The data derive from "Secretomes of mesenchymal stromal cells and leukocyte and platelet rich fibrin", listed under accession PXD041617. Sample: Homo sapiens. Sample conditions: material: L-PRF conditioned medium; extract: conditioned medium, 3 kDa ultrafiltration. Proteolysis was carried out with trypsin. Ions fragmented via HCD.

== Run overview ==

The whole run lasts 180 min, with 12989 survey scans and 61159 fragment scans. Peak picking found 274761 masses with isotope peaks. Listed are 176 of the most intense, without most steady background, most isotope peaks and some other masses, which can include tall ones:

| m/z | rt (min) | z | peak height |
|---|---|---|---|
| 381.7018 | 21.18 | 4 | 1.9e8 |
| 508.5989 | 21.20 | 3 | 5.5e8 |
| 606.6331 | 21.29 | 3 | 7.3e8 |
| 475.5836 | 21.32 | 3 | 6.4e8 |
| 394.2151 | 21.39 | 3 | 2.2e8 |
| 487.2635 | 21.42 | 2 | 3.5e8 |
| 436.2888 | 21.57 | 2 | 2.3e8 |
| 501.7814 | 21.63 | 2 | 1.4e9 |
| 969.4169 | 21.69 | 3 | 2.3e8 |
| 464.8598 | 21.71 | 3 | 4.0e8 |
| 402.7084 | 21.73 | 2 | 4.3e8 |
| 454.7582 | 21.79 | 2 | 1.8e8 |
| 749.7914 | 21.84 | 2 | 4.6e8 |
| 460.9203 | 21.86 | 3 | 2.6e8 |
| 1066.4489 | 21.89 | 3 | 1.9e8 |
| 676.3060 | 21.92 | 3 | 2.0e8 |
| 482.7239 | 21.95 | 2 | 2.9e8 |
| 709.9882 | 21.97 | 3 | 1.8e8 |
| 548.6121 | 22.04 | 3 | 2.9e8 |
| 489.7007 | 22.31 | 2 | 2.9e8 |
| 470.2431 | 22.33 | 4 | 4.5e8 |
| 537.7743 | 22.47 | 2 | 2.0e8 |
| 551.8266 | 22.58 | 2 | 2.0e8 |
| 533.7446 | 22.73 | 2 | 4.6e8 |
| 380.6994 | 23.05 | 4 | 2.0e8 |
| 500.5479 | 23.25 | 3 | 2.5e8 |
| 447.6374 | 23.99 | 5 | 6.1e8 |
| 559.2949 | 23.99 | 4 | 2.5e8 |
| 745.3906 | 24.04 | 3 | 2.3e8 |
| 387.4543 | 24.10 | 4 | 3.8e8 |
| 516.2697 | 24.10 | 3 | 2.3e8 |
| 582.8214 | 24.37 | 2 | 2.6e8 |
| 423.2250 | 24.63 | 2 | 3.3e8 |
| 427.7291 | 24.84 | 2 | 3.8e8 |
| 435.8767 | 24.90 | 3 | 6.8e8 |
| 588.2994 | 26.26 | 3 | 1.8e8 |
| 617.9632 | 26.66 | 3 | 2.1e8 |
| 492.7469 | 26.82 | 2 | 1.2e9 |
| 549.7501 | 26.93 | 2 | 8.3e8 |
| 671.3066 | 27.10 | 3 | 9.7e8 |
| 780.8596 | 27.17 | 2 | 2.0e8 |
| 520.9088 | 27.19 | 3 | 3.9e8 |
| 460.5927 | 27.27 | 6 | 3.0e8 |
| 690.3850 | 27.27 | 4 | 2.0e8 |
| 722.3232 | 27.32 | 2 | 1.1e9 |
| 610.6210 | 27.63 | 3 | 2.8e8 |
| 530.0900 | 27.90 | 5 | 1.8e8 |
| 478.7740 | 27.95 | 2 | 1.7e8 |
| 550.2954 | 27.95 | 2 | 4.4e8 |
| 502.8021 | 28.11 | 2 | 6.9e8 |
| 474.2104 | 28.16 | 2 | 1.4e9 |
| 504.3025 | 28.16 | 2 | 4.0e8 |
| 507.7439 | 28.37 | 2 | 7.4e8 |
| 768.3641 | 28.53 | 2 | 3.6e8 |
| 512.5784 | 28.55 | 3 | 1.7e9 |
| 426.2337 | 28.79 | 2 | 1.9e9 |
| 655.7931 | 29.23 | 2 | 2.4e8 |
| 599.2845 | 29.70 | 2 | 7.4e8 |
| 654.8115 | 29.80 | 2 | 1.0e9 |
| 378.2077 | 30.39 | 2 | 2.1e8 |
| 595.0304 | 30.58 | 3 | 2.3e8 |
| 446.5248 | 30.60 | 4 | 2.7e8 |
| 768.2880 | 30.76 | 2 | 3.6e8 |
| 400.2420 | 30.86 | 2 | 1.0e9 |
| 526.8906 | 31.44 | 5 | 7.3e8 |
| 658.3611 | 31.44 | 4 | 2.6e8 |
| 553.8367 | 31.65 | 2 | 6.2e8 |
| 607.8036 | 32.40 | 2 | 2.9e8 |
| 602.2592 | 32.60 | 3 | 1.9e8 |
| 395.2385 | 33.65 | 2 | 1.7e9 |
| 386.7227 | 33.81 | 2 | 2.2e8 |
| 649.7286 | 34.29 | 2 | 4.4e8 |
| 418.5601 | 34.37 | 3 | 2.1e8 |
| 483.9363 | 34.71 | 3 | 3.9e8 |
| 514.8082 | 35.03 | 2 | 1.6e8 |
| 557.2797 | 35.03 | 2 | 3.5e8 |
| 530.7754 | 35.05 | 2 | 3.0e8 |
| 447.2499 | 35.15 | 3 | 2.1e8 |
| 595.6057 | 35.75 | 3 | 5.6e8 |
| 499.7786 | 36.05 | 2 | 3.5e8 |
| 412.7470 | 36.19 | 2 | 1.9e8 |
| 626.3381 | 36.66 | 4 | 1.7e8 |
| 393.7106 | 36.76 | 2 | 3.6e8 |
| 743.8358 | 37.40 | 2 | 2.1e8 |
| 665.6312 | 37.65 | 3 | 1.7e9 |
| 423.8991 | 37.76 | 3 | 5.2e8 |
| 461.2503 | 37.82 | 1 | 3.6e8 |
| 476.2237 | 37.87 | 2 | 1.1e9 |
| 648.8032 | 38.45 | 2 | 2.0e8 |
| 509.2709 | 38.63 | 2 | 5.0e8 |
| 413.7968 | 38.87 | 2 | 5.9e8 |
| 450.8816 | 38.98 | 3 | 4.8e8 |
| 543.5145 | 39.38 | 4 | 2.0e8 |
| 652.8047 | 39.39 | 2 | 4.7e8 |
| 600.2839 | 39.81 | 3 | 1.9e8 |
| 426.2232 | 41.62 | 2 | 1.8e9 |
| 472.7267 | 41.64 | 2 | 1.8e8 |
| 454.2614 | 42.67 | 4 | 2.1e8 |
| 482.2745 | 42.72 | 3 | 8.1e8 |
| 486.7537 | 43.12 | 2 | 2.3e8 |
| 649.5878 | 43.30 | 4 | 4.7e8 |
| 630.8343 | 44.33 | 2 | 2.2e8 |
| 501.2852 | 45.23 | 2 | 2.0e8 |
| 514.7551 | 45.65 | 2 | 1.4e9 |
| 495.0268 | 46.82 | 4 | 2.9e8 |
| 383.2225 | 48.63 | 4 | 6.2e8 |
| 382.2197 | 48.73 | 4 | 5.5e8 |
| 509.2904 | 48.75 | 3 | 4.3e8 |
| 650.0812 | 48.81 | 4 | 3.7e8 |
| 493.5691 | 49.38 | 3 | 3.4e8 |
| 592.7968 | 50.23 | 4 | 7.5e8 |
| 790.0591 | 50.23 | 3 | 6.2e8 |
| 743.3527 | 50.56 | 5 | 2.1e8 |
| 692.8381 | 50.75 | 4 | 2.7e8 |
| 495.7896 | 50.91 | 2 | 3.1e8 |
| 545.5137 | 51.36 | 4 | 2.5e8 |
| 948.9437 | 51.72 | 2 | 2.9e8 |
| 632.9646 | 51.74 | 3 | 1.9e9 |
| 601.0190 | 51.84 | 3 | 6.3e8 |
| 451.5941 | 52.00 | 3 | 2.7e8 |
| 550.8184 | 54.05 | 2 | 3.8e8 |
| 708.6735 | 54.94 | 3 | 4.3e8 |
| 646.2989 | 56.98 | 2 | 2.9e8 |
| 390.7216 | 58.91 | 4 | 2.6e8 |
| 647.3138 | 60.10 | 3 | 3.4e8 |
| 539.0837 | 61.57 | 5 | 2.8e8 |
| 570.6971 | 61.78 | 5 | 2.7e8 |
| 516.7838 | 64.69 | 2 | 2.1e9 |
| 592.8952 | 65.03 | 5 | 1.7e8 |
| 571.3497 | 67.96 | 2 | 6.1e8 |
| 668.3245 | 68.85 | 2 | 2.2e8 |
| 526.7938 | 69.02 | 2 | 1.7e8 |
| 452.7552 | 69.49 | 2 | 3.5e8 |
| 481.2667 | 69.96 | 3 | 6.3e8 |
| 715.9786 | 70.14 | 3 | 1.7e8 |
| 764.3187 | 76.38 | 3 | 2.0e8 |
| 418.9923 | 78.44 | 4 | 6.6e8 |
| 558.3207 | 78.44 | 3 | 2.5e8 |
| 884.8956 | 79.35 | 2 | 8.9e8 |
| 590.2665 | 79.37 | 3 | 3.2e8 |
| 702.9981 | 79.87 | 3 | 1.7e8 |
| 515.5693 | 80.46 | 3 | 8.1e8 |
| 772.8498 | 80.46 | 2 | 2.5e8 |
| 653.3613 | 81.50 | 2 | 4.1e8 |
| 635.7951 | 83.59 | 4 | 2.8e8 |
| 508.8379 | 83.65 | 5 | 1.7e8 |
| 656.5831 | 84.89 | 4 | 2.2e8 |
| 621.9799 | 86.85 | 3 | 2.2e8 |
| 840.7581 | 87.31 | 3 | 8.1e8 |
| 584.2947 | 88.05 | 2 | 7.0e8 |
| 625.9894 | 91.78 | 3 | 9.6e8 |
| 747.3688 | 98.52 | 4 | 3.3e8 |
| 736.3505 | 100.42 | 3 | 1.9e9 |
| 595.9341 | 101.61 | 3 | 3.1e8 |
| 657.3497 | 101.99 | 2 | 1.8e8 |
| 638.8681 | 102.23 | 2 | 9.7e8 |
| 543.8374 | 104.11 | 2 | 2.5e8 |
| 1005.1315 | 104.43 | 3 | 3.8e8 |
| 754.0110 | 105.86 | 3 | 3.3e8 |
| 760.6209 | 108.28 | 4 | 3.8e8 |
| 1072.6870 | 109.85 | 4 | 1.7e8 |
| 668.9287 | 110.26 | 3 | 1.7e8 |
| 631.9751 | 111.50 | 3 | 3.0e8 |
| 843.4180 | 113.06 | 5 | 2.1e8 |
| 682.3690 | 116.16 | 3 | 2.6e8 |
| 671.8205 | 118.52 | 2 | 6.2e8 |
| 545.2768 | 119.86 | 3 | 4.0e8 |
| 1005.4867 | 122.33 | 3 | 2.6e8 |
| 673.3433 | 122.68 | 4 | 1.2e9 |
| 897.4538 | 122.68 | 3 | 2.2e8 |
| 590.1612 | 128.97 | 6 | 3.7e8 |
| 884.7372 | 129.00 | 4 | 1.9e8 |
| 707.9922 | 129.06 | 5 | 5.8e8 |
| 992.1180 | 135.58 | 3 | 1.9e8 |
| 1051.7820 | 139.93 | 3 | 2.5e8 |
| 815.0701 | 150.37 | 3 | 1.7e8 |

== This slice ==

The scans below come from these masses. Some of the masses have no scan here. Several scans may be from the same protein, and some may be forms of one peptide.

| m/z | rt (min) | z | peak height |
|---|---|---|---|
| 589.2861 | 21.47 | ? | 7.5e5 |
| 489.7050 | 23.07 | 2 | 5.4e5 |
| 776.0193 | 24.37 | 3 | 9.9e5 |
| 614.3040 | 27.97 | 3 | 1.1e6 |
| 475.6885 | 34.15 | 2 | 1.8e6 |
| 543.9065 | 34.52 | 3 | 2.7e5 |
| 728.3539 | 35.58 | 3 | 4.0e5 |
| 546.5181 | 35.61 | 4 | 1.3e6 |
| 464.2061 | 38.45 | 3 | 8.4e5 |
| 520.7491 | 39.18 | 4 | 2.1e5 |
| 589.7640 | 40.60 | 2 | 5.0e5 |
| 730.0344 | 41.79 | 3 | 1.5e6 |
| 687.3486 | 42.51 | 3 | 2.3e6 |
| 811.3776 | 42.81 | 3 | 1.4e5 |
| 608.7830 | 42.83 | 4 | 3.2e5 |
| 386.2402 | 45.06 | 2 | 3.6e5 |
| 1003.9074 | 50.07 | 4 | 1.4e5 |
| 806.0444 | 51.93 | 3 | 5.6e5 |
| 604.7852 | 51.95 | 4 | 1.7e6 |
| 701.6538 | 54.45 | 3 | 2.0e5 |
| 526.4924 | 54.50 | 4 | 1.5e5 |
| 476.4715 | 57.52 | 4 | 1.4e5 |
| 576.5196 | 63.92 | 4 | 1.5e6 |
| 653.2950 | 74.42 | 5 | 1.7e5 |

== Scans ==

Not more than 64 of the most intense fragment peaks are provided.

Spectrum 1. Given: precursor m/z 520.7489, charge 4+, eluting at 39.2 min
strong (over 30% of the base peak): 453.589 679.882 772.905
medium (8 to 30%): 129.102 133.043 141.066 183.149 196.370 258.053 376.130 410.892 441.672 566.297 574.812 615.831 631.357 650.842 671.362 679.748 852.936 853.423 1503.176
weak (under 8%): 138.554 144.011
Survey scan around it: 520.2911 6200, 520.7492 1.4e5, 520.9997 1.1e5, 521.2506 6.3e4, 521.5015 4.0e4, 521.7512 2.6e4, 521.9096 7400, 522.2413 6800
Interpretation: C[Carbamidomethyl]NTC[Carbamidomethyl]GEPITDRMLRATGK (90%)
Protein: Zyxin (ZYX, Q15942)
Annotation:
  574.812 y10 2+
  631.357 y11 2+
  679.882 y12 2+
  453.589 y12 3+
  772.905 y14 2+
  852.936 y15 2+
  376.130 b3
  129.102 y1-H2O
  566.297 y10-NH3 2+
  671.362 y12-NH3 2+
  258.053 b2-NH3
  133.043 a1

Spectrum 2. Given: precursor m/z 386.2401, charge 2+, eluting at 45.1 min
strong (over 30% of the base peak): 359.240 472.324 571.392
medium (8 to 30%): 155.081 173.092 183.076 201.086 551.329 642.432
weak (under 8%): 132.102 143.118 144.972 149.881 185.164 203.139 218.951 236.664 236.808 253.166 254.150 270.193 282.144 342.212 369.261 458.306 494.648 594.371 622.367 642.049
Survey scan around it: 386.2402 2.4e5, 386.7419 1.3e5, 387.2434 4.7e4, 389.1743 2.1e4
Interpretation: EAVLRAI (99%)
Protein: Cathelicidin antimicrobial peptide (CAMP, P49913) (or a close relative)
Annotation:
  132.102 y1
  203.139 y2
  359.240 y3
  472.324 y4
  236.664 y4 2+
  571.392 y5
  642.432 y6
  201.086 b2
  342.212 y3-NH3
  183.076 b2-H2O
  282.144 b3-H2O
  551.329 b5-H2O
  622.367 b6-H2O
  173.092 a2
  270.193 int LR
  369.261 int VLR

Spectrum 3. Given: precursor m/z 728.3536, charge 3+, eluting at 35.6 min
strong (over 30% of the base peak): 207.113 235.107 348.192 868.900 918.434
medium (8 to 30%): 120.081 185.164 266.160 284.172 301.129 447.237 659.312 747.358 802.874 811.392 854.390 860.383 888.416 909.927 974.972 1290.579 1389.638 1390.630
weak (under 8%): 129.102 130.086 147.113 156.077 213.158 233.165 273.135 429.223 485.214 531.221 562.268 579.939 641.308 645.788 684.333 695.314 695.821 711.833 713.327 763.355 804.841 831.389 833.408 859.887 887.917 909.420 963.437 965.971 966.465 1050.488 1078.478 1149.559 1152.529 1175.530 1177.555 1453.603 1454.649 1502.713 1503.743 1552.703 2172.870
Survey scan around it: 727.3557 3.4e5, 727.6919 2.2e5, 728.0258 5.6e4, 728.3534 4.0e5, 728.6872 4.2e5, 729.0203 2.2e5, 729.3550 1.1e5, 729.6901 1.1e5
Interpretation: SFIVDQANRPHC[Carbamidomethyl]VPDYHK (99%)
Protein: Zyxin (ZYX, Q15942)
Annotation:
  147.113 y1
  284.172 y2
  447.237 y3
  562.268 y4
  659.312 y5
  1152.529 y9
  711.833 y11 2+
  747.358 y12 2+
  918.434 y15 2+
  974.972 y16 2+
  235.107 b2
  348.192 b3
  713.327 b12 2+
  811.392 b14 2+
  868.900 b15 2+
  129.102 y1-H2O
  130.086 y1-NH3
  266.160 y2-H2O
  429.223 y3-H2O
  641.308 y5-H2O
  859.887 y14-H2O 2+
  909.420 y15-H2O 2+
  909.927 y15-NH3 2+
  965.971 y16-H2O 2+
  966.465 y16-NH3 2+
  802.874 b14-NH3 2+
  860.383 b15-NH3 2+
  207.113 a2
  185.164 int IV-CO
  213.158 int IV
  273.135 int YH-CO
  301.129 int YH
  120.081 immonium F

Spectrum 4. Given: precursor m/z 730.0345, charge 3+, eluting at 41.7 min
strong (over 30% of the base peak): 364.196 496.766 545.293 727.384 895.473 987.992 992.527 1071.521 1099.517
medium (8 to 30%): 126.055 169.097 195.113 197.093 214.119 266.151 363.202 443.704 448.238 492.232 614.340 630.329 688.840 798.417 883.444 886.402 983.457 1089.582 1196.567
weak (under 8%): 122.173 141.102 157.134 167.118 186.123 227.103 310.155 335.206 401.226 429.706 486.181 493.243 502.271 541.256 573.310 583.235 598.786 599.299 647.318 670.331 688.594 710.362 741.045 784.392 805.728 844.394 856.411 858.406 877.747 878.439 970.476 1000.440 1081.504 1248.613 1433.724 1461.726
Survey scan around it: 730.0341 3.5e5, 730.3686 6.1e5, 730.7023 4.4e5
Interpretation: VNPFRPGDSEPPPAPGAQRAQ (99%)
Protein: Zyxin (ZYX, Q15942)
Annotation:
  502.271 y4
  573.310 y5
  630.329 y6
  727.384 y7
  364.196 y7 2+
  798.417 y8
  895.473 y9
  448.238 y9 2+
  992.527 y10
  496.766 y10 2+
  1089.582 y11
  545.293 y11 2+
  987.992 y19 2+
  214.119 b2
  614.340 b5
  883.444 b8
  970.476 b9
  1099.517 b10
  1196.567 b11
  598.786 b11 2+
  647.318 b12 2+
  710.362 y7-NH3
  878.439 y9-NH3
  197.093 b2-NH3
  1081.504 b10-H2O
  541.256 b10-H2O 2+
  186.123 a2
  1071.521 a10
  141.102 int PA-CO
  167.118 int PP-CO
  169.097 int PA
  195.113 int PP
  227.103 int EP
  266.151 int PPA
  363.202 int PPPA
  486.181 int PGDSE
  583.235 int PGDSEP
  670.331 int PFRPGD

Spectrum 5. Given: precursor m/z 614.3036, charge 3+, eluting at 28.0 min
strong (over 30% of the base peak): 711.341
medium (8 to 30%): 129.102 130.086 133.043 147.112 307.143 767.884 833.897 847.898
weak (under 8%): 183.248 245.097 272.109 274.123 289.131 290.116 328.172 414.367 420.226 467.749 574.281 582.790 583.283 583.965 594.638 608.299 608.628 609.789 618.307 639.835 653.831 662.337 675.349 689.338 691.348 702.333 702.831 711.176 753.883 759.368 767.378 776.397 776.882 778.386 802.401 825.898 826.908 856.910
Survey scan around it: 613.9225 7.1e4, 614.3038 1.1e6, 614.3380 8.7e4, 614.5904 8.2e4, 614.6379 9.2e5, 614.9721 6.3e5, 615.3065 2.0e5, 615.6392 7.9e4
Interpretation: NGRYSISRTEAADLC[Carbamidomethyl]K (99%)
Protein: CD44 antigen (CD44, P16070)
Annotation:
  147.112 y1
  307.143 y2
  420.226 y3
  328.172 b3
  691.348 b6
  778.386 b7
  467.749 b8 2+
  582.790 b10 2+
  618.307 b11 2+
  653.831 b12 2+
  711.341 b13 2+
  767.884 b14 2+
  847.898 b15 2+
  129.102 y1-H2O
  130.086 y1-NH3
  289.131 y2-H2O
  290.116 y2-NH3
  826.908 y14-NH3 2+
  574.281 b10-NH3 2+
  609.789 b11-NH3 2+
  702.333 b13-H2O 2+
  702.831 b13-NH3 2+
  759.368 b14-NH3 2+
  608.299 precursor-H2O 3+
  608.628 precursor-NH3 3+
  274.123 int LC[Carbamidomethyl]
  133.043 immonium C(cam)

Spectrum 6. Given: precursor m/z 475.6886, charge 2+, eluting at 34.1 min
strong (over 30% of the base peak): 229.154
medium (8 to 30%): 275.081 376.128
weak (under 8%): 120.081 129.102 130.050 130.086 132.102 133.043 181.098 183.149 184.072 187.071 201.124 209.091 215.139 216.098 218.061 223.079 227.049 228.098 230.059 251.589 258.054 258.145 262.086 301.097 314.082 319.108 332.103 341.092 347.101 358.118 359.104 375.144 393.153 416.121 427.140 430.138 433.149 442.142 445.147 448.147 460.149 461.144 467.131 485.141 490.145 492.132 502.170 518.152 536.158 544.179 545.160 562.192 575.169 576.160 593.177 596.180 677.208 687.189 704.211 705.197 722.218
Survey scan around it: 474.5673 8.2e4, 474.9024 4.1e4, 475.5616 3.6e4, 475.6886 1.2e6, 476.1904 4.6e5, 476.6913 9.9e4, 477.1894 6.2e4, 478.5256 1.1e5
Interpretation: C[Carbamidomethyl]NTC[Carbamidomethyl]GEPI (99%)
Protein: Zyxin (ZYX, Q15942)
Annotation:
  132.102 y1
  229.154 y2
  275.081 b2
  376.128 b3
  536.158 b4
  593.177 b5
  722.218 b6
  258.054 b2-NH3
  358.118 b3-H2O
  359.104 b3-NH3
  518.152 b4-H2O
  575.169 b5-H2O
  704.211 b6-H2O
  705.197 b6-NH3
  133.043 a1
  187.071 int GE
  216.098 int NT
  218.061 int C[Carbamidomethyl]G
  262.086 int TC[Carbamidomethyl]
  301.097 int TC[Carbamidomethyl]G-H2O
  319.108 int TC[Carbamidomethyl]G
  347.101 int C[Carbamidomethyl]GE
  433.149 int NTC[Carbamidomethyl]G
  448.147 int TC[Carbamidomethyl]GE

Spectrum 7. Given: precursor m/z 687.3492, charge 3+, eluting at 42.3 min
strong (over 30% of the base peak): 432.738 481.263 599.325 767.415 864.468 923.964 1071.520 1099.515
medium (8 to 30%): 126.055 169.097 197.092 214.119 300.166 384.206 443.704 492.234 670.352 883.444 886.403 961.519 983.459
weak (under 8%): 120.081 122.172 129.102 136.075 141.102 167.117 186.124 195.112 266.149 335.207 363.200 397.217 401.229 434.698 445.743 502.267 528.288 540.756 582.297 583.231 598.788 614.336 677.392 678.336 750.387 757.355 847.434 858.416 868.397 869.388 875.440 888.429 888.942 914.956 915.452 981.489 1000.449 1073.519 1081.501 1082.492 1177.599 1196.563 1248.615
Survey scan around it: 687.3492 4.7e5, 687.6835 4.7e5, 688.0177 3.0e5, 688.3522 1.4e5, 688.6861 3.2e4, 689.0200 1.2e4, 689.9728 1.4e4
Compared with scan 4, the neutral mass is about 128.06 Da lighter. Shared peaks include scan 4's b2, b5, b8, b10, b11 and b11 2+. Shifted by that mass, divided by the ion's charge: scan 4's y6 to 502.267 (y5 here), y7 to 599.325 (y6 here), y7 2+ to 300.166 (y6 2+ here), y9 to 767.415 (y8 here), y10 to 864.468 (y9 here).
Interpretation: VNPFRPGDSEPPPAPGAQRA (99%)
Protein: Zyxin (ZYX, Q15942)
Annotation:
  502.267 y5
  599.325 y6
  300.166 y6 2+
  767.415 y8
  864.468 y9
  432.738 y9 2+
  961.519 y10
  481.263 y10 2+
  1177.599 y12
  875.440 y17 2+
  923.964 y18 2+
  214.119 b2
  614.336 b5
  883.444 b8
  1099.515 b10
  1196.563 b11
  598.788 b11 2+
  582.297 y6-NH3
  750.387 y8-NH3
  847.434 y9-NH3
  914.956 y18-H2O 2+
  915.452 y18-NH3 2+
  197.092 b2-NH3
  1081.501 b10-H2O
  1082.492 b10-NH3
  186.124 a2
  1071.520 a10
  141.102 int PA-CO
  167.117 int PP-CO
  169.097 int PA
  195.112 int PP
  266.149 int PPA
  363.200 int PPPA
  401.229 int PFR
  583.231 int PGDSEP
  120.081 immonium F

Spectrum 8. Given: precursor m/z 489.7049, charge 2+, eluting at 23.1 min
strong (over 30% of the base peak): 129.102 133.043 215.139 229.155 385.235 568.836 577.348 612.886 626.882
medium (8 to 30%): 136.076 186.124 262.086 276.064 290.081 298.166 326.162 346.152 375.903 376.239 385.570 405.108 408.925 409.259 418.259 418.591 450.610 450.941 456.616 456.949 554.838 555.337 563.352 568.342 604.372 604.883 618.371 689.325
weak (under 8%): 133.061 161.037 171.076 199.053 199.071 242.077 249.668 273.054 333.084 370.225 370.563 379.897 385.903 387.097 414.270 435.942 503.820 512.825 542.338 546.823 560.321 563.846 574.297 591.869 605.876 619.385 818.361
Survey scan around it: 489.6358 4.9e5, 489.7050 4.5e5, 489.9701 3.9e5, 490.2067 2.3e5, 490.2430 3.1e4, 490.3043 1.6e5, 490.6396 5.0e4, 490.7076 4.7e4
Interpretation: C[Carbamidomethyl]EDC[Carbamidomethyl]GKPL (80%)
Protein: Zyxin (ZYX, Q15942), if the peptide is right
Annotation:
  229.155 y2
  414.270 y4
  574.297 y5
  689.325 y6
  818.361 y7
  290.081 b2
  405.108 b3
  387.097 b3-H2O
  133.043 a1
  262.086 a2

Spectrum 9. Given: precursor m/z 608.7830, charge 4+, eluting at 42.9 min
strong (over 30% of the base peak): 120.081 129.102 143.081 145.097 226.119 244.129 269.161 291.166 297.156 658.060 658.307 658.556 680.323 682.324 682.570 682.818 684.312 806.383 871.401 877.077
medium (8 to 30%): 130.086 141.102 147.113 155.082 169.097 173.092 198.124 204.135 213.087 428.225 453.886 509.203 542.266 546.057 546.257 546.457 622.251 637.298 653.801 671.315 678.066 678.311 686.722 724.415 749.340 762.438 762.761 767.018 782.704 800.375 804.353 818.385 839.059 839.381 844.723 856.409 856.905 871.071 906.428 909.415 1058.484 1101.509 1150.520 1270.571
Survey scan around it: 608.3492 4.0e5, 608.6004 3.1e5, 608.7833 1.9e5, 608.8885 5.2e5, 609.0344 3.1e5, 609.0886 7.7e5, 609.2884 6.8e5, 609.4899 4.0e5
Interpretation: RC[Carbamidomethyl]M[Oxidation]GTVTLNQARGSFDISC[Carbamidomethyl]DK (90%)
Protein: Cathelicidin antimicrobial peptide (CAMP, P49913)
Annotation:
  147.113 y1
  509.203 y4
  749.340 y13 2+
  856.409 y15 2+
  1058.484 y19 2+
  622.251 b5
  129.102 y1-H2O
  130.086 y1-NH3
  244.129 y2-H2O
  804.353 b7-H2O
  120.081 immonium F
  856.905 y15 2+ 13C

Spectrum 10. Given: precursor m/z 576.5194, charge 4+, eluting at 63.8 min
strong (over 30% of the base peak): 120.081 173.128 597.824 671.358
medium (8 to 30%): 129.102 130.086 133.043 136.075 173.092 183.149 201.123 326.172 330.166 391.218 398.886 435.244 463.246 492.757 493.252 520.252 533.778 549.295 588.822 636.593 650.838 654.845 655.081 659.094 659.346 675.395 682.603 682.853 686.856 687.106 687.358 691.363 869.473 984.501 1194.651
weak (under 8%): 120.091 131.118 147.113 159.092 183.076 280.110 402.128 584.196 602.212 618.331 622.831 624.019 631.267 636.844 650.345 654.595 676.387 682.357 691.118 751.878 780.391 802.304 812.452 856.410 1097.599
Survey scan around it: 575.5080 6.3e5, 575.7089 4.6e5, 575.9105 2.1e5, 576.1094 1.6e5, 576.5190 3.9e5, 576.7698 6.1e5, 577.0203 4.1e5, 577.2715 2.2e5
Interpretation: SIEADDNGC[Carbamidomethyl]FPLDGHVLC[Carbamidomethyl]RK (99%)
Protein: Zyxin (ZYX, Q15942)
Annotation:
  147.113 y1
  463.246 y3
  675.395 y5
  812.452 y6
  869.473 y7
  435.244 y7 2+
  984.501 y8
  492.757 y8 2+
  1097.599 y9
  549.295 y9 2+
  1194.651 y10
  597.824 y10 2+
  398.886 y10 3+
  671.358 y11 2+
  520.252 y13 3+
  201.123 b2
  330.166 b3
  631.267 b6
  129.102 y1-H2O
  130.086 y1-NH3
  588.822 y10-H2O 2+
  173.128 a2
  326.172 int PLD
  402.128 int DDNG
  120.081 immonium F
  133.043 immonium C(cam)

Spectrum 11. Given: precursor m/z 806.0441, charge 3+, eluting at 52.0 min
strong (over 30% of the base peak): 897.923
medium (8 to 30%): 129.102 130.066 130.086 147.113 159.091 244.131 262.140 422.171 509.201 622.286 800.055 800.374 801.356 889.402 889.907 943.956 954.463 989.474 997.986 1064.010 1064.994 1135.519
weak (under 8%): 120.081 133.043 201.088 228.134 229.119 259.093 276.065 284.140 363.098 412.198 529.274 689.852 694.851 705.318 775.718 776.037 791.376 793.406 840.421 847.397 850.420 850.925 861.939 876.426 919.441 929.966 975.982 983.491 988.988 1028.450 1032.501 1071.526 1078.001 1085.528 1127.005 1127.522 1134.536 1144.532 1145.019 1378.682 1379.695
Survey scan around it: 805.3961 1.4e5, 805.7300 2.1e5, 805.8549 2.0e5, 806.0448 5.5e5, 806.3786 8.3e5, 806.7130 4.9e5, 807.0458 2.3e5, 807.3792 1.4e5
Interpretation: RC[Carbamidomethyl]MGTVTLNQARGSFDISC[Carbamidomethyl]DK (90%)
Protein: Cathelicidin antimicrobial peptide (CAMP, P49913)
Annotation:
  147.113 y1
  262.140 y2
  422.171 y3
  509.201 y4
  622.286 y5
  1028.450 y9
  705.318 b6
  919.441 b8
  694.851 b12 2+
  840.421 b15 2+
  897.923 b16 2+
  954.463 b17 2+
  997.986 b18 2+
  1078.001 b19 2+
  1135.519 b20 2+
  129.102 y1-H2O
  130.086 y1-NH3
  244.131 y2-H2O
  847.397 y15-H2O 2+
  975.982 y18-H2O 2+
  1144.532 b10-NH3
  889.402 b16-NH3 2+
  988.988 b18-H2O 2+
  989.474 b18-NH3 2+
  1127.005 b20-NH3 2+
  800.055 precursor-H2O 3+
  800.374 precursor-NH3 3+
  228.134 int LN
  229.119 int DI
  276.065 int C[Carbamidomethyl]D
  363.098 int SC[Carbamidomethyl]D
  120.081 immonium F
  133.043 immonium C(cam)
  889.907 b16-NH3 2+ 13C

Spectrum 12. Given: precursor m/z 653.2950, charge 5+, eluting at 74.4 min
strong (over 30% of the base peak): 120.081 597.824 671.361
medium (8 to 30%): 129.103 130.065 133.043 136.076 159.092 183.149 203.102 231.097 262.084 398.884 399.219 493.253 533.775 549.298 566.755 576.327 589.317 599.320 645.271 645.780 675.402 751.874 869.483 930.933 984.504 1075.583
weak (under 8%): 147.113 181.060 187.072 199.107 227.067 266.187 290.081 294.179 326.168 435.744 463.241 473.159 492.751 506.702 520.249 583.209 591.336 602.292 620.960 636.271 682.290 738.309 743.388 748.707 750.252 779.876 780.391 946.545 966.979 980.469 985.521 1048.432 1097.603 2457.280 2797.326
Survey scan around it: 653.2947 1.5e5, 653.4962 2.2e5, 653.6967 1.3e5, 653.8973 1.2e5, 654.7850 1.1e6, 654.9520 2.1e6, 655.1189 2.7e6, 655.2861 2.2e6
Compared with scan 10, this peptide measures about 959.39 Da heavier. The peaks in common include that scan's y8, y8 2+, y9, y9 2+, y10 2+, y10 3+, y11 2+ and y13 3+.
Interpretation: C[Carbamidomethyl]EDC[Carbamidomethyl]GKPLSIEADDNGC[Carbamidomethyl]FPLDGHVLC[Carbamidomethyl]RK (99%)
Protein: Zyxin (ZYX, Q15942)
Annotation:
  147.113 y1
  463.241 y3
  576.327 y4
  675.402 y5
  869.483 y7
  984.504 y8
  492.751 y8 2+
  1097.603 y9
  549.298 y9 2+
  597.824 y10 2+
  398.884 y10 3+
  671.361 y11 2+
  779.876 y13 2+
  520.249 y13 3+
  290.081 b2
  750.252 b6
  645.271 b11 2+
  738.309 b13 2+
  129.103 y1-H2O
  589.317 y10-NH3 2+
  636.271 b11-H2O 2+
  133.043 a1
  262.084 a2
  187.072 int AD
  326.168 int PLD
  120.081 immonium F
  399.219 y10 3+ 13C

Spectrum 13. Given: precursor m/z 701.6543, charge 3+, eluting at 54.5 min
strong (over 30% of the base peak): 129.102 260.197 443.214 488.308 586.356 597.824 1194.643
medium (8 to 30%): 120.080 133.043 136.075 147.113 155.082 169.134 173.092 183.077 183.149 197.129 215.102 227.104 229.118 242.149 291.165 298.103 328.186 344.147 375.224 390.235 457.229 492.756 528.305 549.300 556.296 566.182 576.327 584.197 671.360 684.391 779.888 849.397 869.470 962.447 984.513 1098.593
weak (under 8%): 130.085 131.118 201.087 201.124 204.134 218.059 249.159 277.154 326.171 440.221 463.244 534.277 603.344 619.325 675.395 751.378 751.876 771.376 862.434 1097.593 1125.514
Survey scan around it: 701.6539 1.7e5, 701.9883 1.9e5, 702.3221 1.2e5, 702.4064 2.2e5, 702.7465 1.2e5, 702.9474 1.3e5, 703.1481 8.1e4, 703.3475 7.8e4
Against scan 10, this peptide measures about 200.11 Da lighter. Shared peaks include that scan's y7, y8, y8 2+, y9, y9 2+, y10, y10 2+ and y11 2+.
Interpretation: EADDNGC[Carbamidomethyl]FPLDGHVLC[Carbamidomethyl]RK (99%)
Protein: Zyxin (ZYX, Q15942)
Annotation:
  147.113 y1
  463.244 y3
  576.327 y4
  675.395 y5
  869.470 y7
  984.513 y8
  492.756 y8 2+
  1097.593 y9
  549.300 y9 2+
  1194.643 y10
  597.824 y10 2+
  671.360 y11 2+
  751.378 y12 2+
  779.888 y13 2+
  201.087 b2
  129.102 y1-H2O
  130.085 y1-NH3
  771.376 y13-NH3 2+
  183.077 b2-H2O
  298.103 b3-H2O
  584.197 b6-H2O
  173.092 a2
  326.171 int PLD
  619.325 int PLDGHV
  120.080 immonium F
  133.043 immonium C(cam)
  751.876 y12 2+ 13C
  1098.593 y9 13C

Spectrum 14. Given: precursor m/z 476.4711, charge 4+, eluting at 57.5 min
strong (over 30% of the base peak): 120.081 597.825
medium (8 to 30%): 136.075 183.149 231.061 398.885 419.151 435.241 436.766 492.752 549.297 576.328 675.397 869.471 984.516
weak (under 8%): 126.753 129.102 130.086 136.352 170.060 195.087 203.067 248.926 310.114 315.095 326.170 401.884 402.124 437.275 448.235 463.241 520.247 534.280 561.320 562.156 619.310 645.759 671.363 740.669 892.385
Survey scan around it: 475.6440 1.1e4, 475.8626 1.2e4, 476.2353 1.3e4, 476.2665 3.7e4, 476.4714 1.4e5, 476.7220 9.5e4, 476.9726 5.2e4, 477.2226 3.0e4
Relative to scan 13, the neutral mass is about 200.09 Da lighter. The peaks in common include scan 13's y4, y5, y7, y8, y8 2+, y9 2+, y10 2+ and y11 2+.
Interpretation: DDNGC[Carbamidomethyl]FPLDGHVLC[Carbamidomethyl]RK (99%)
Protein: Zyxin (ZYX, Q15942)
Annotation:
  463.241 y3
  576.328 y4
  675.397 y5
  869.471 y7
  435.241 y7 2+
  984.516 y8
  492.752 y8 2+
  549.297 y9 2+
  597.825 y10 2+
  398.885 y10 3+
  671.363 y11 2+
  231.061 b2
  402.124 b4
  562.156 b5
  129.102 y1-H2O
  130.086 y1-NH3
  203.067 a2
  195.087 int GH
  310.114 int DGH
  326.170 int PLD
  520.247 int PLDGH
  120.081 immonium F

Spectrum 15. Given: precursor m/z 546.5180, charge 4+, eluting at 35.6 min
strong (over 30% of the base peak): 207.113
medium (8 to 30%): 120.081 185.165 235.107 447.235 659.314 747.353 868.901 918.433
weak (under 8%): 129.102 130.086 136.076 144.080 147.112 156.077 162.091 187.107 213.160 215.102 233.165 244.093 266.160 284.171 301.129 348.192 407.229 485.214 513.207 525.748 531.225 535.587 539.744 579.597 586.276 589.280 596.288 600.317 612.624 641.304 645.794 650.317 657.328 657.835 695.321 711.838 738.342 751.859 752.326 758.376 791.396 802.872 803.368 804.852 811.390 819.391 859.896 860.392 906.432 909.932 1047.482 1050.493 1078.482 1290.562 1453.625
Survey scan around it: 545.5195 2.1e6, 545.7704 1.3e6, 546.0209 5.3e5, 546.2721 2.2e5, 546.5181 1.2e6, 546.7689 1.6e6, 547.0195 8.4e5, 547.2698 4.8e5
The same neutral mass as scan 3, in a different charge state and at about the same time. Shared peaks include scan 3's b15 2+, y1, y2, y3, y5, y11 2+, y12 2+ and y15 2+.
Interpretation: SFIVDQANRPHC[Carbamidomethyl]VPDYHK (99%)
Protein: Zyxin (ZYX, Q15942)
Annotation:
  147.112 y1
  284.171 y2
  447.235 y3
  659.314 y5
  758.376 y6
  711.838 y11 2+
  747.353 y12 2+
  579.597 y14 3+
  918.433 y15 2+
  612.624 y15 3+
  650.317 y16 3+
  235.107 b2
  348.192 b3
  811.390 b14 2+
  868.901 b15 2+
  129.102 y1-H2O
  130.086 y1-NH3
  266.160 y2-H2O
  641.304 y5-H2O
  738.342 y12-H2O 2+
  802.872 b14-NH3 2+
  859.896 b15-H2O 2+
  860.392 b15-NH3 2+
  207.113 a2
  185.165 int IV-CO
  187.107 int VD-CO
  213.160 int IV
  215.102 int VD
  244.093 int DQ
  301.129 int YH
  513.207 int PDYH
  120.081 immonium F
  136.076 immonium Y
  803.368 b14-NH3 2+ 13C

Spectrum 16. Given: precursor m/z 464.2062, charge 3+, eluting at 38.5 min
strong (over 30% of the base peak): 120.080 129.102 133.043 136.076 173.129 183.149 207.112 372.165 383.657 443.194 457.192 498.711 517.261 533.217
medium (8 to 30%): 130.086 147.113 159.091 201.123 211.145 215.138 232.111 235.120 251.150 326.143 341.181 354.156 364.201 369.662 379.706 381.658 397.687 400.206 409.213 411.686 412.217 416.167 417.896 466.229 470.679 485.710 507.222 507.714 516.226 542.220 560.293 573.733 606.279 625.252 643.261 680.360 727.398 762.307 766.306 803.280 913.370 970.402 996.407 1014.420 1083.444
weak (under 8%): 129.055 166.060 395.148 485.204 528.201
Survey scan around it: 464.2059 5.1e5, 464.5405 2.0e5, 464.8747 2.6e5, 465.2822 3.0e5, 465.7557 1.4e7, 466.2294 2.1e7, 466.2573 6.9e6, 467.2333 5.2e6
Interpretation: AYHPHC[Carbamidomethyl]FTC[Carbamidomethyl]VV (95%)
Protein: Zyxin (ZYX, Q15942)
Annotation:
  372.165 b3
  606.279 b5
  766.306 b6
  383.657 b6 2+
  913.370 b7
  457.192 b7 2+
  1014.420 b8
  507.714 b8 2+
  354.156 b3-H2O
  996.407 b8-H2O
  498.711 b8-H2O 2+
  207.112 a2
  395.148 int PHC[Carbamidomethyl]
  542.220 int PHC[Carbamidomethyl]F
  643.261 int PHC[Carbamidomethyl]FT
  120.080 immonium F
  133.043 immonium C(cam)
  136.076 immonium Y

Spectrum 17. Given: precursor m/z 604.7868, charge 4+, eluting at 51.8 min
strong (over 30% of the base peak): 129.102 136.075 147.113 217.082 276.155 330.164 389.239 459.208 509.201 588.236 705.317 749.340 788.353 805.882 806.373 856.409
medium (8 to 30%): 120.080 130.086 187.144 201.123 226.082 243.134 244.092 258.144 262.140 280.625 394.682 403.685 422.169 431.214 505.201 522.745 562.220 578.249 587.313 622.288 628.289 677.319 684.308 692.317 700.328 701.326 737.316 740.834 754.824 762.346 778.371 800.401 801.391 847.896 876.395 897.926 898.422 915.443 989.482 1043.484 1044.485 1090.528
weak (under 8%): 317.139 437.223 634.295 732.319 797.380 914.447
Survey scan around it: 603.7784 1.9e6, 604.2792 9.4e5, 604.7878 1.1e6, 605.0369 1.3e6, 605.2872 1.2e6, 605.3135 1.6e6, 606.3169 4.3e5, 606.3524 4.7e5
The same neutral mass as scan 11, at another charge and at about the same time. The peaks in common include that scan's b6, b16 2+, y1, y2, y3, y4 and y5.
Interpretation: RC[Carbamidomethyl]MGTVTLNQARGSFDISC[Carbamidomethyl]DK (99%)
Protein: Cathelicidin antimicrobial peptide (CAMP, P49913)
Annotation:
  147.113 y1
  262.140 y2
  422.169 y3
  509.201 y4
  622.288 y5
  737.316 y6
  628.289 y11 2+
  692.317 y12 2+
  749.340 y13 2+
  805.882 y14 2+
  856.409 y15 2+
  317.139 b2
  505.201 b4
  705.317 b6
  403.685 b7 2+
  897.926 b16 2+
  129.102 y1-H2O
  130.086 y1-NH3
  740.834 y13-NH3 2+
  847.896 y15-NH3 2+
  588.236 b5-H2O
  788.353 b7-H2O
  394.682 b7-H2O 2+
  677.319 a6
  201.123 int TV
  258.144 int GTV
  120.080 immonium F
  898.422 b16 2+ 13C

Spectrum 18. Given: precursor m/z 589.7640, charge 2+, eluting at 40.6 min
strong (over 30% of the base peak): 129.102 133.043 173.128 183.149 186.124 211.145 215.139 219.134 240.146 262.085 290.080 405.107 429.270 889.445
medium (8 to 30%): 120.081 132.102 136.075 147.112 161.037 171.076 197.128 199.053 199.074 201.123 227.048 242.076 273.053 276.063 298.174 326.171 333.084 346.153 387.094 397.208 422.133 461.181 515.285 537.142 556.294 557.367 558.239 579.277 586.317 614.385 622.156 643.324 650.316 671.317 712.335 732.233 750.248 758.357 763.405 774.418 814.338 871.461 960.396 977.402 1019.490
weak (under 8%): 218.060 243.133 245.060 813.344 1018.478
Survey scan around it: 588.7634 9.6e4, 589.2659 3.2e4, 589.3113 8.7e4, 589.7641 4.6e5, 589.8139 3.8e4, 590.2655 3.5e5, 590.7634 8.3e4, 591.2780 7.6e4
Interpretation: C[Carbamidomethyl]EDC[Carbamidomethyl]GKPLSI (99%)
Protein: Zyxin (ZYX, Q15942)
Annotation:
  132.102 y1
  219.134 y2
  429.270 y4
  557.367 y5
  614.385 y6
  774.418 y7
  889.445 y8
  1018.478 y9
  290.080 b2
  405.107 b3
  622.156 b5
  750.248 b6
  960.396 b8
  201.123 y2-H2O
  387.094 b3-H2O
  133.043 a1
  262.085 a2
  183.149 int PL-CO
  186.124 int GK
  211.145 int PL
  218.060 int C[Carbamidomethyl]G
  276.063 int DC[Carbamidomethyl]
  298.174 int PLS
  333.084 int DC[Carbamidomethyl]G
  346.153 int C[Carbamidomethyl]GK
  461.181 int DC[Carbamidomethyl]GK
  1019.490 y9 13C

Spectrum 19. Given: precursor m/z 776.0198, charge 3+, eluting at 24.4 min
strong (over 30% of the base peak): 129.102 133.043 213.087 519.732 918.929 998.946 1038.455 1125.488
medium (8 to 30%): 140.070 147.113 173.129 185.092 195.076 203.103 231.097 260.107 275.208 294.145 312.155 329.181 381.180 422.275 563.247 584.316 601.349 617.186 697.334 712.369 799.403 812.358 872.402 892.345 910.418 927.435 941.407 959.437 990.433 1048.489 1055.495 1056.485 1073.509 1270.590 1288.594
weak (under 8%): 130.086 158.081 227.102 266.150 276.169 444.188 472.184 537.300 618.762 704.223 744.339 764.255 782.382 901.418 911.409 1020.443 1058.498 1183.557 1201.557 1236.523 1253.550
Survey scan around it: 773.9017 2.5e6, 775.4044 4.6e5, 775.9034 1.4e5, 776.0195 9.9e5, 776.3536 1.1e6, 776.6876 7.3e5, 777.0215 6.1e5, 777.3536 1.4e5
Interpretation: ETVC[Carbamidomethyl]PRTTQQSPEDC[Carbamidomethyl]DFKK (99%)
Protein: Cathelicidin antimicrobial peptide (CAMP, P49913)
Annotation:
  147.113 y1
  275.208 y2
  422.275 y3
  537.300 y4
  697.334 y5
  812.358 y6
  941.407 y7
  1038.455 y8
  519.732 y8 2+
  1125.488 y9
  563.247 y9 2+
  1253.550 y10
  918.929 y15 2+
  998.946 y16 2+
  1048.489 y17 2+
  231.097 b2
  1073.509 b9
  1201.557 b10
  1288.594 b11
  129.102 y1-H2O
  130.086 y1-NH3
  1020.443 y8-H2O
  1236.523 y10-NH3
  618.762 y10-NH3 2+
  910.418 y15-NH3 2+
  990.433 y16-NH3 2+
  213.087 b2-H2O
  312.155 b3-H2O
  472.184 b4-H2O
  927.435 b8-H2O
  1055.495 b9-H2O
  1056.485 b9-NH3
  1183.557 b10-H2O
  1270.590 b11-H2O
  203.103 a2
  185.092 int SP
  227.102 int PE
  260.107 int VC[Carbamidomethyl]
  276.169 int FK
  584.316 int PRTTQ
  617.186 int PEDC[Carbamidomethyl]D
  712.369 int PRTTQQ
  764.255 int PEDC[Carbamidomethyl]DF
  133.043 immonium C(cam)

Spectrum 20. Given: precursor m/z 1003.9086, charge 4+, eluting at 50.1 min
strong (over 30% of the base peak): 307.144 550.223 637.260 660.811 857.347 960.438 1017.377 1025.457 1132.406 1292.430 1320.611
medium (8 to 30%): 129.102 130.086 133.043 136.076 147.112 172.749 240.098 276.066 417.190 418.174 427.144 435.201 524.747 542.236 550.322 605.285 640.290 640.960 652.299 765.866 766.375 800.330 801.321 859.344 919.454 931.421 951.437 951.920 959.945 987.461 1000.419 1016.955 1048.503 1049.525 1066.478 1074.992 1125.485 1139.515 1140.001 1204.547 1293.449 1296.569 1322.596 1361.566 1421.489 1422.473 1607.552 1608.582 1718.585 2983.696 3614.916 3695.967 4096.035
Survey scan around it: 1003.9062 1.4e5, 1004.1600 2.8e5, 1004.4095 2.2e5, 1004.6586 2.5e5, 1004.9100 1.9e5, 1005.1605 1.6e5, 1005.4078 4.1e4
Interpretation: KRNNC[Carbamidomethyl]FVESGQPIC[Carbamidomethyl]GNGMVEQGEEC[Carbamidomethyl]DC[Carbamidomethyl]GYSDQC[Carbamidomethyl]K (99%)
Protein: Disintegrin and metalloproteinase domain-containing protein 10 (ADAM10, O14672)
Annotation:
  147.112 y1
  307.144 y2
  435.201 y3
  550.223 y4
  637.260 y5
  800.330 y6
  857.347 y7
  1017.377 y8
  1132.406 y9
  1292.430 y10
  1421.489 y11
  1607.552 y13
  919.454 b7
  1048.503 b8
  524.747 b8 2+
  1320.611 b11
  660.811 b11 2+
  765.866 b13 2+
  931.421 b16 2+
  959.945 b17 2+
  640.290 b17 3+
  1025.457 b18 2+
  1074.992 b19 2+
  1139.515 b20 2+
  1296.569 b23 2+
  129.102 y1-H2O
  130.086 y1-NH3
  417.190 y3-H2O
  418.174 y3-NH3
  1718.585 y14-NH3
  652.299 b11-NH3 2+
  951.437 b17-NH3 2+
  1016.955 b18-NH3 2+
  1066.478 b19-NH3 2+
  276.066 int C[Carbamidomethyl]D
  542.236 int PIC[Carbamidomethyl]GN
  133.043 immonium C(cam)
  136.076 immonium Y
  960.438 b17 2+ 13C

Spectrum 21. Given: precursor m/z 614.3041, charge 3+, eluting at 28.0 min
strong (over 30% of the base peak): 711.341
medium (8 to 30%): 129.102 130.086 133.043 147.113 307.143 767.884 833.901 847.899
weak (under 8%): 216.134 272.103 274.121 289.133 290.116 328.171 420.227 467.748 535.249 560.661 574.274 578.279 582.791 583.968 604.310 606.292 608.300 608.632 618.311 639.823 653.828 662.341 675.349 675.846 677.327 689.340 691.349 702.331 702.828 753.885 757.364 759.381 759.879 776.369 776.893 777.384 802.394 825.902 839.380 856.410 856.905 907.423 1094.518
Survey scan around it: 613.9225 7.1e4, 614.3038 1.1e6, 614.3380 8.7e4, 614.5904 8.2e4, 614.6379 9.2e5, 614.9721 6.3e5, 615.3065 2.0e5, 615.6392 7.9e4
Same precursor as scan 5 and at about the same time. Recurring here: that scan's b11 2+, b12 2+, b13 2+, b14 2+, b15 2+, y1, y2 and y3.
Interpretation: NGRYSISRTEAADLC[Carbamidomethyl]K (99%)
Protein: CD44 antigen (CD44, P16070)
Annotation:
  147.113 y1
  307.143 y2
  420.227 y3
  535.249 y4
  606.292 y5
  677.327 y6
  907.423 y8
  675.846 y12 2+
  757.364 y13 2+
  328.171 b3
  691.349 b6
  467.748 b8 2+
  582.791 b10 2+
  618.311 b11 2+
  653.828 b12 2+
  711.341 b13 2+
  767.884 b14 2+
  847.899 b15 2+
  129.102 y1-H2O
  130.086 y1-NH3
  289.133 y2-H2O
  290.116 y2-NH3
  574.274 b10-NH3 2+
  702.331 b13-H2O 2+
  702.828 b13-NH3 2+
  839.380 b15-NH3 2+
  608.300 precursor-H2O 3+
  608.632 precursor-NH3 3+
  274.121 int LC[Carbamidomethyl]
  133.043 immonium C(cam)

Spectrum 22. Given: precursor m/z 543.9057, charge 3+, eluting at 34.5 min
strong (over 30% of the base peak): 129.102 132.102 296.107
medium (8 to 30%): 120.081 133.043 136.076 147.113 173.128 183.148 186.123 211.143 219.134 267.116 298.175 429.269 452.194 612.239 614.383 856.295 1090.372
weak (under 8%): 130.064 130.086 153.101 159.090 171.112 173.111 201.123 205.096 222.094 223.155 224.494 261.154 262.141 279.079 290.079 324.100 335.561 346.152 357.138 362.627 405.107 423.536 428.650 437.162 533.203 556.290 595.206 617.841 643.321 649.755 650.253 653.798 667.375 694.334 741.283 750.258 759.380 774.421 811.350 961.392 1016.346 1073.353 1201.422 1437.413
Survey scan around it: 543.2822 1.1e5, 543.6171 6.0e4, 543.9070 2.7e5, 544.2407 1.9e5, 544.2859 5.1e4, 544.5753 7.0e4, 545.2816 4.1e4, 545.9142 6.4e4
Against scan 18, this peptide measures about 451.18 Da heavier. Recurring here: that scan's y1, y2, y4, y6 and y7. Moved by the same mass: that scan's b3 to 856.295 (b6 here), b5 to 1073.353 (b8 here), b6 to 1201.422 (b9 here).
Interpretation: C[Carbamidomethyl]YKC[Carbamidomethyl]EDC[Carbamidomethyl]GKPLSI (99%)
Protein: Zyxin (ZYX, Q15942)
Annotation:
  132.102 y1
  219.134 y2
  429.269 y4
  614.383 y6
  774.421 y7
  653.798 y11 2+
  324.100 b2
  452.194 b3
  612.239 b4
  741.283 b5
  856.295 b6
  428.650 b6 2+
  1016.346 b7
  1073.353 b8
  1201.422 b9
  649.755 b10 2+
  201.123 y2-H2O
  595.206 b4-NH3
  362.627 b5-NH3 2+
  133.043 a1
  296.107 a2
  183.148 int PL-CO
  186.123 int GK
  211.143 int PL
  290.079 int C[Carbamidomethyl]E
  298.175 int PLS
  346.152 int C[Carbamidomethyl]GK
  405.107 int C[Carbamidomethyl]ED
  533.203 int KC[Carbamidomethyl]ED
  136.076 immonium Y
  650.253 b10 2+ 13C

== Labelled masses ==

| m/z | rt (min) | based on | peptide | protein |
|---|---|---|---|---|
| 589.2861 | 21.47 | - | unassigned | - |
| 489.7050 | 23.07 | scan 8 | C[Carbamidomethyl]EDC[Carbamidomethyl]GKPL (uncertain) | ZYX, if the peptide is right |
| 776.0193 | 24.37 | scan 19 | ETVC[Carbamidomethyl]PRTTQQSPEDC[Carbamidomethyl]DFKK | CAMP |
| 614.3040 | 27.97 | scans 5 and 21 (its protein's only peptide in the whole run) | NGRYSISRTEAADLC[Carbamidomethyl]K | CD44 (rests on one peptide) |
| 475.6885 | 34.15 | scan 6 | C[Carbamidomethyl]NTC[Carbamidomethyl]GEPI | ZYX |
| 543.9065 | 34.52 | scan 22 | C[Carbamidomethyl]YKC[Carbamidomethyl]EDC[Carbamidomethyl]GKPLSI | ZYX |
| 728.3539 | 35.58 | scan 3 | SFIVDQANRPHC[Carbamidomethyl]VPDYHK | ZYX |
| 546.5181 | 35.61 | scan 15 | SFIVDQANRPHC[Carbamidomethyl]VPDYHK | ZYX |
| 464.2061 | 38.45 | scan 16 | AYHPHC[Carbamidomethyl]FTC[Carbamidomethyl]VV | ZYX |
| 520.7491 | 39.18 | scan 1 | C[Carbamidomethyl]NTC[Carbamidomethyl]GEPITDRMLRATGK | ZYX |
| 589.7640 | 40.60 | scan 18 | C[Carbamidomethyl]EDC[Carbamidomethyl]GKPLSI | ZYX |
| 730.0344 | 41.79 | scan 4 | VNPFRPGDSEPPPAPGAQRAQ | ZYX |
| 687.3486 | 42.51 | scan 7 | VNPFRPGDSEPPPAPGAQRA | ZYX |
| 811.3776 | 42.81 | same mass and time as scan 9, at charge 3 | RC[Carbamidomethyl]M[Oxidation]GTVTLNQARGSFDISC[Carbamidomethyl]DK | CAMP |
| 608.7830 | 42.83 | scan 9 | RC[Carbamidomethyl]M[Oxidation]GTVTLNQARGSFDISC[Carbamidomethyl]DK | CAMP |
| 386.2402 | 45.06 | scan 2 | EAVLRAI | CAMP (or a close relative) |
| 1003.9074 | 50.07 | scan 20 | KRNNC[Carbamidomethyl]FVESGQPIC[Carbamidomethyl]GNGMVEQGEEC[Carbamidomethyl]DC[Carbamidomethyl]GYSDQC[Carbamidomethyl]K | ADAM10 |
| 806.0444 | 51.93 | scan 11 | RC[Carbamidomethyl]MGTVTLNQARGSFDISC[Carbamidomethyl]DK | CAMP |
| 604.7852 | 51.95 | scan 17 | RC[Carbamidomethyl]MGTVTLNQARGSFDISC[Carbamidomethyl]DK | CAMP |
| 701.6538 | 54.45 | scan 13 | EADDNGC[Carbamidomethyl]FPLDGHVLC[Carbamidomethyl]RK | ZYX |
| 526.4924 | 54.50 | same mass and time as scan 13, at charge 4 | EADDNGC[Carbamidomethyl]FPLDGHVLC[Carbamidomethyl]RK | ZYX |
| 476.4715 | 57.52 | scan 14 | DDNGC[Carbamidomethyl]FPLDGHVLC[Carbamidomethyl]RK | ZYX |
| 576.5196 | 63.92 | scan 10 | SIEADDNGC[Carbamidomethyl]FPLDGHVLC[Carbamidomethyl]RK | ZYX |
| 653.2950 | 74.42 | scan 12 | C[Carbamidomethyl]EDC[Carbamidomethyl]GKPLSIEADDNGC[Carbamidomethyl]FPLDGHVLC[Carbamidomethyl]RK | ZYX |

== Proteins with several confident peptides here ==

- Scans 1, 3, 4, 6, 7, 10, 12, 13, 14, 15, 16, 18 and 22: 12 peptides of Zyxin (ZYX, Q15942). These scans cover residues 36-56, 444-472, 481-498 and 534-564 of its 572 residues. Scan 8 may belong here too.
- Scans 2, 9, 11, 17 and 19: 3 peptides of Cathelicidin antimicrobial peptide (CAMP, P49913). These scans cover residues 37-43, 83-101 and 107-127 of its 170 residues. 1 of the peptides could also come from a close relative.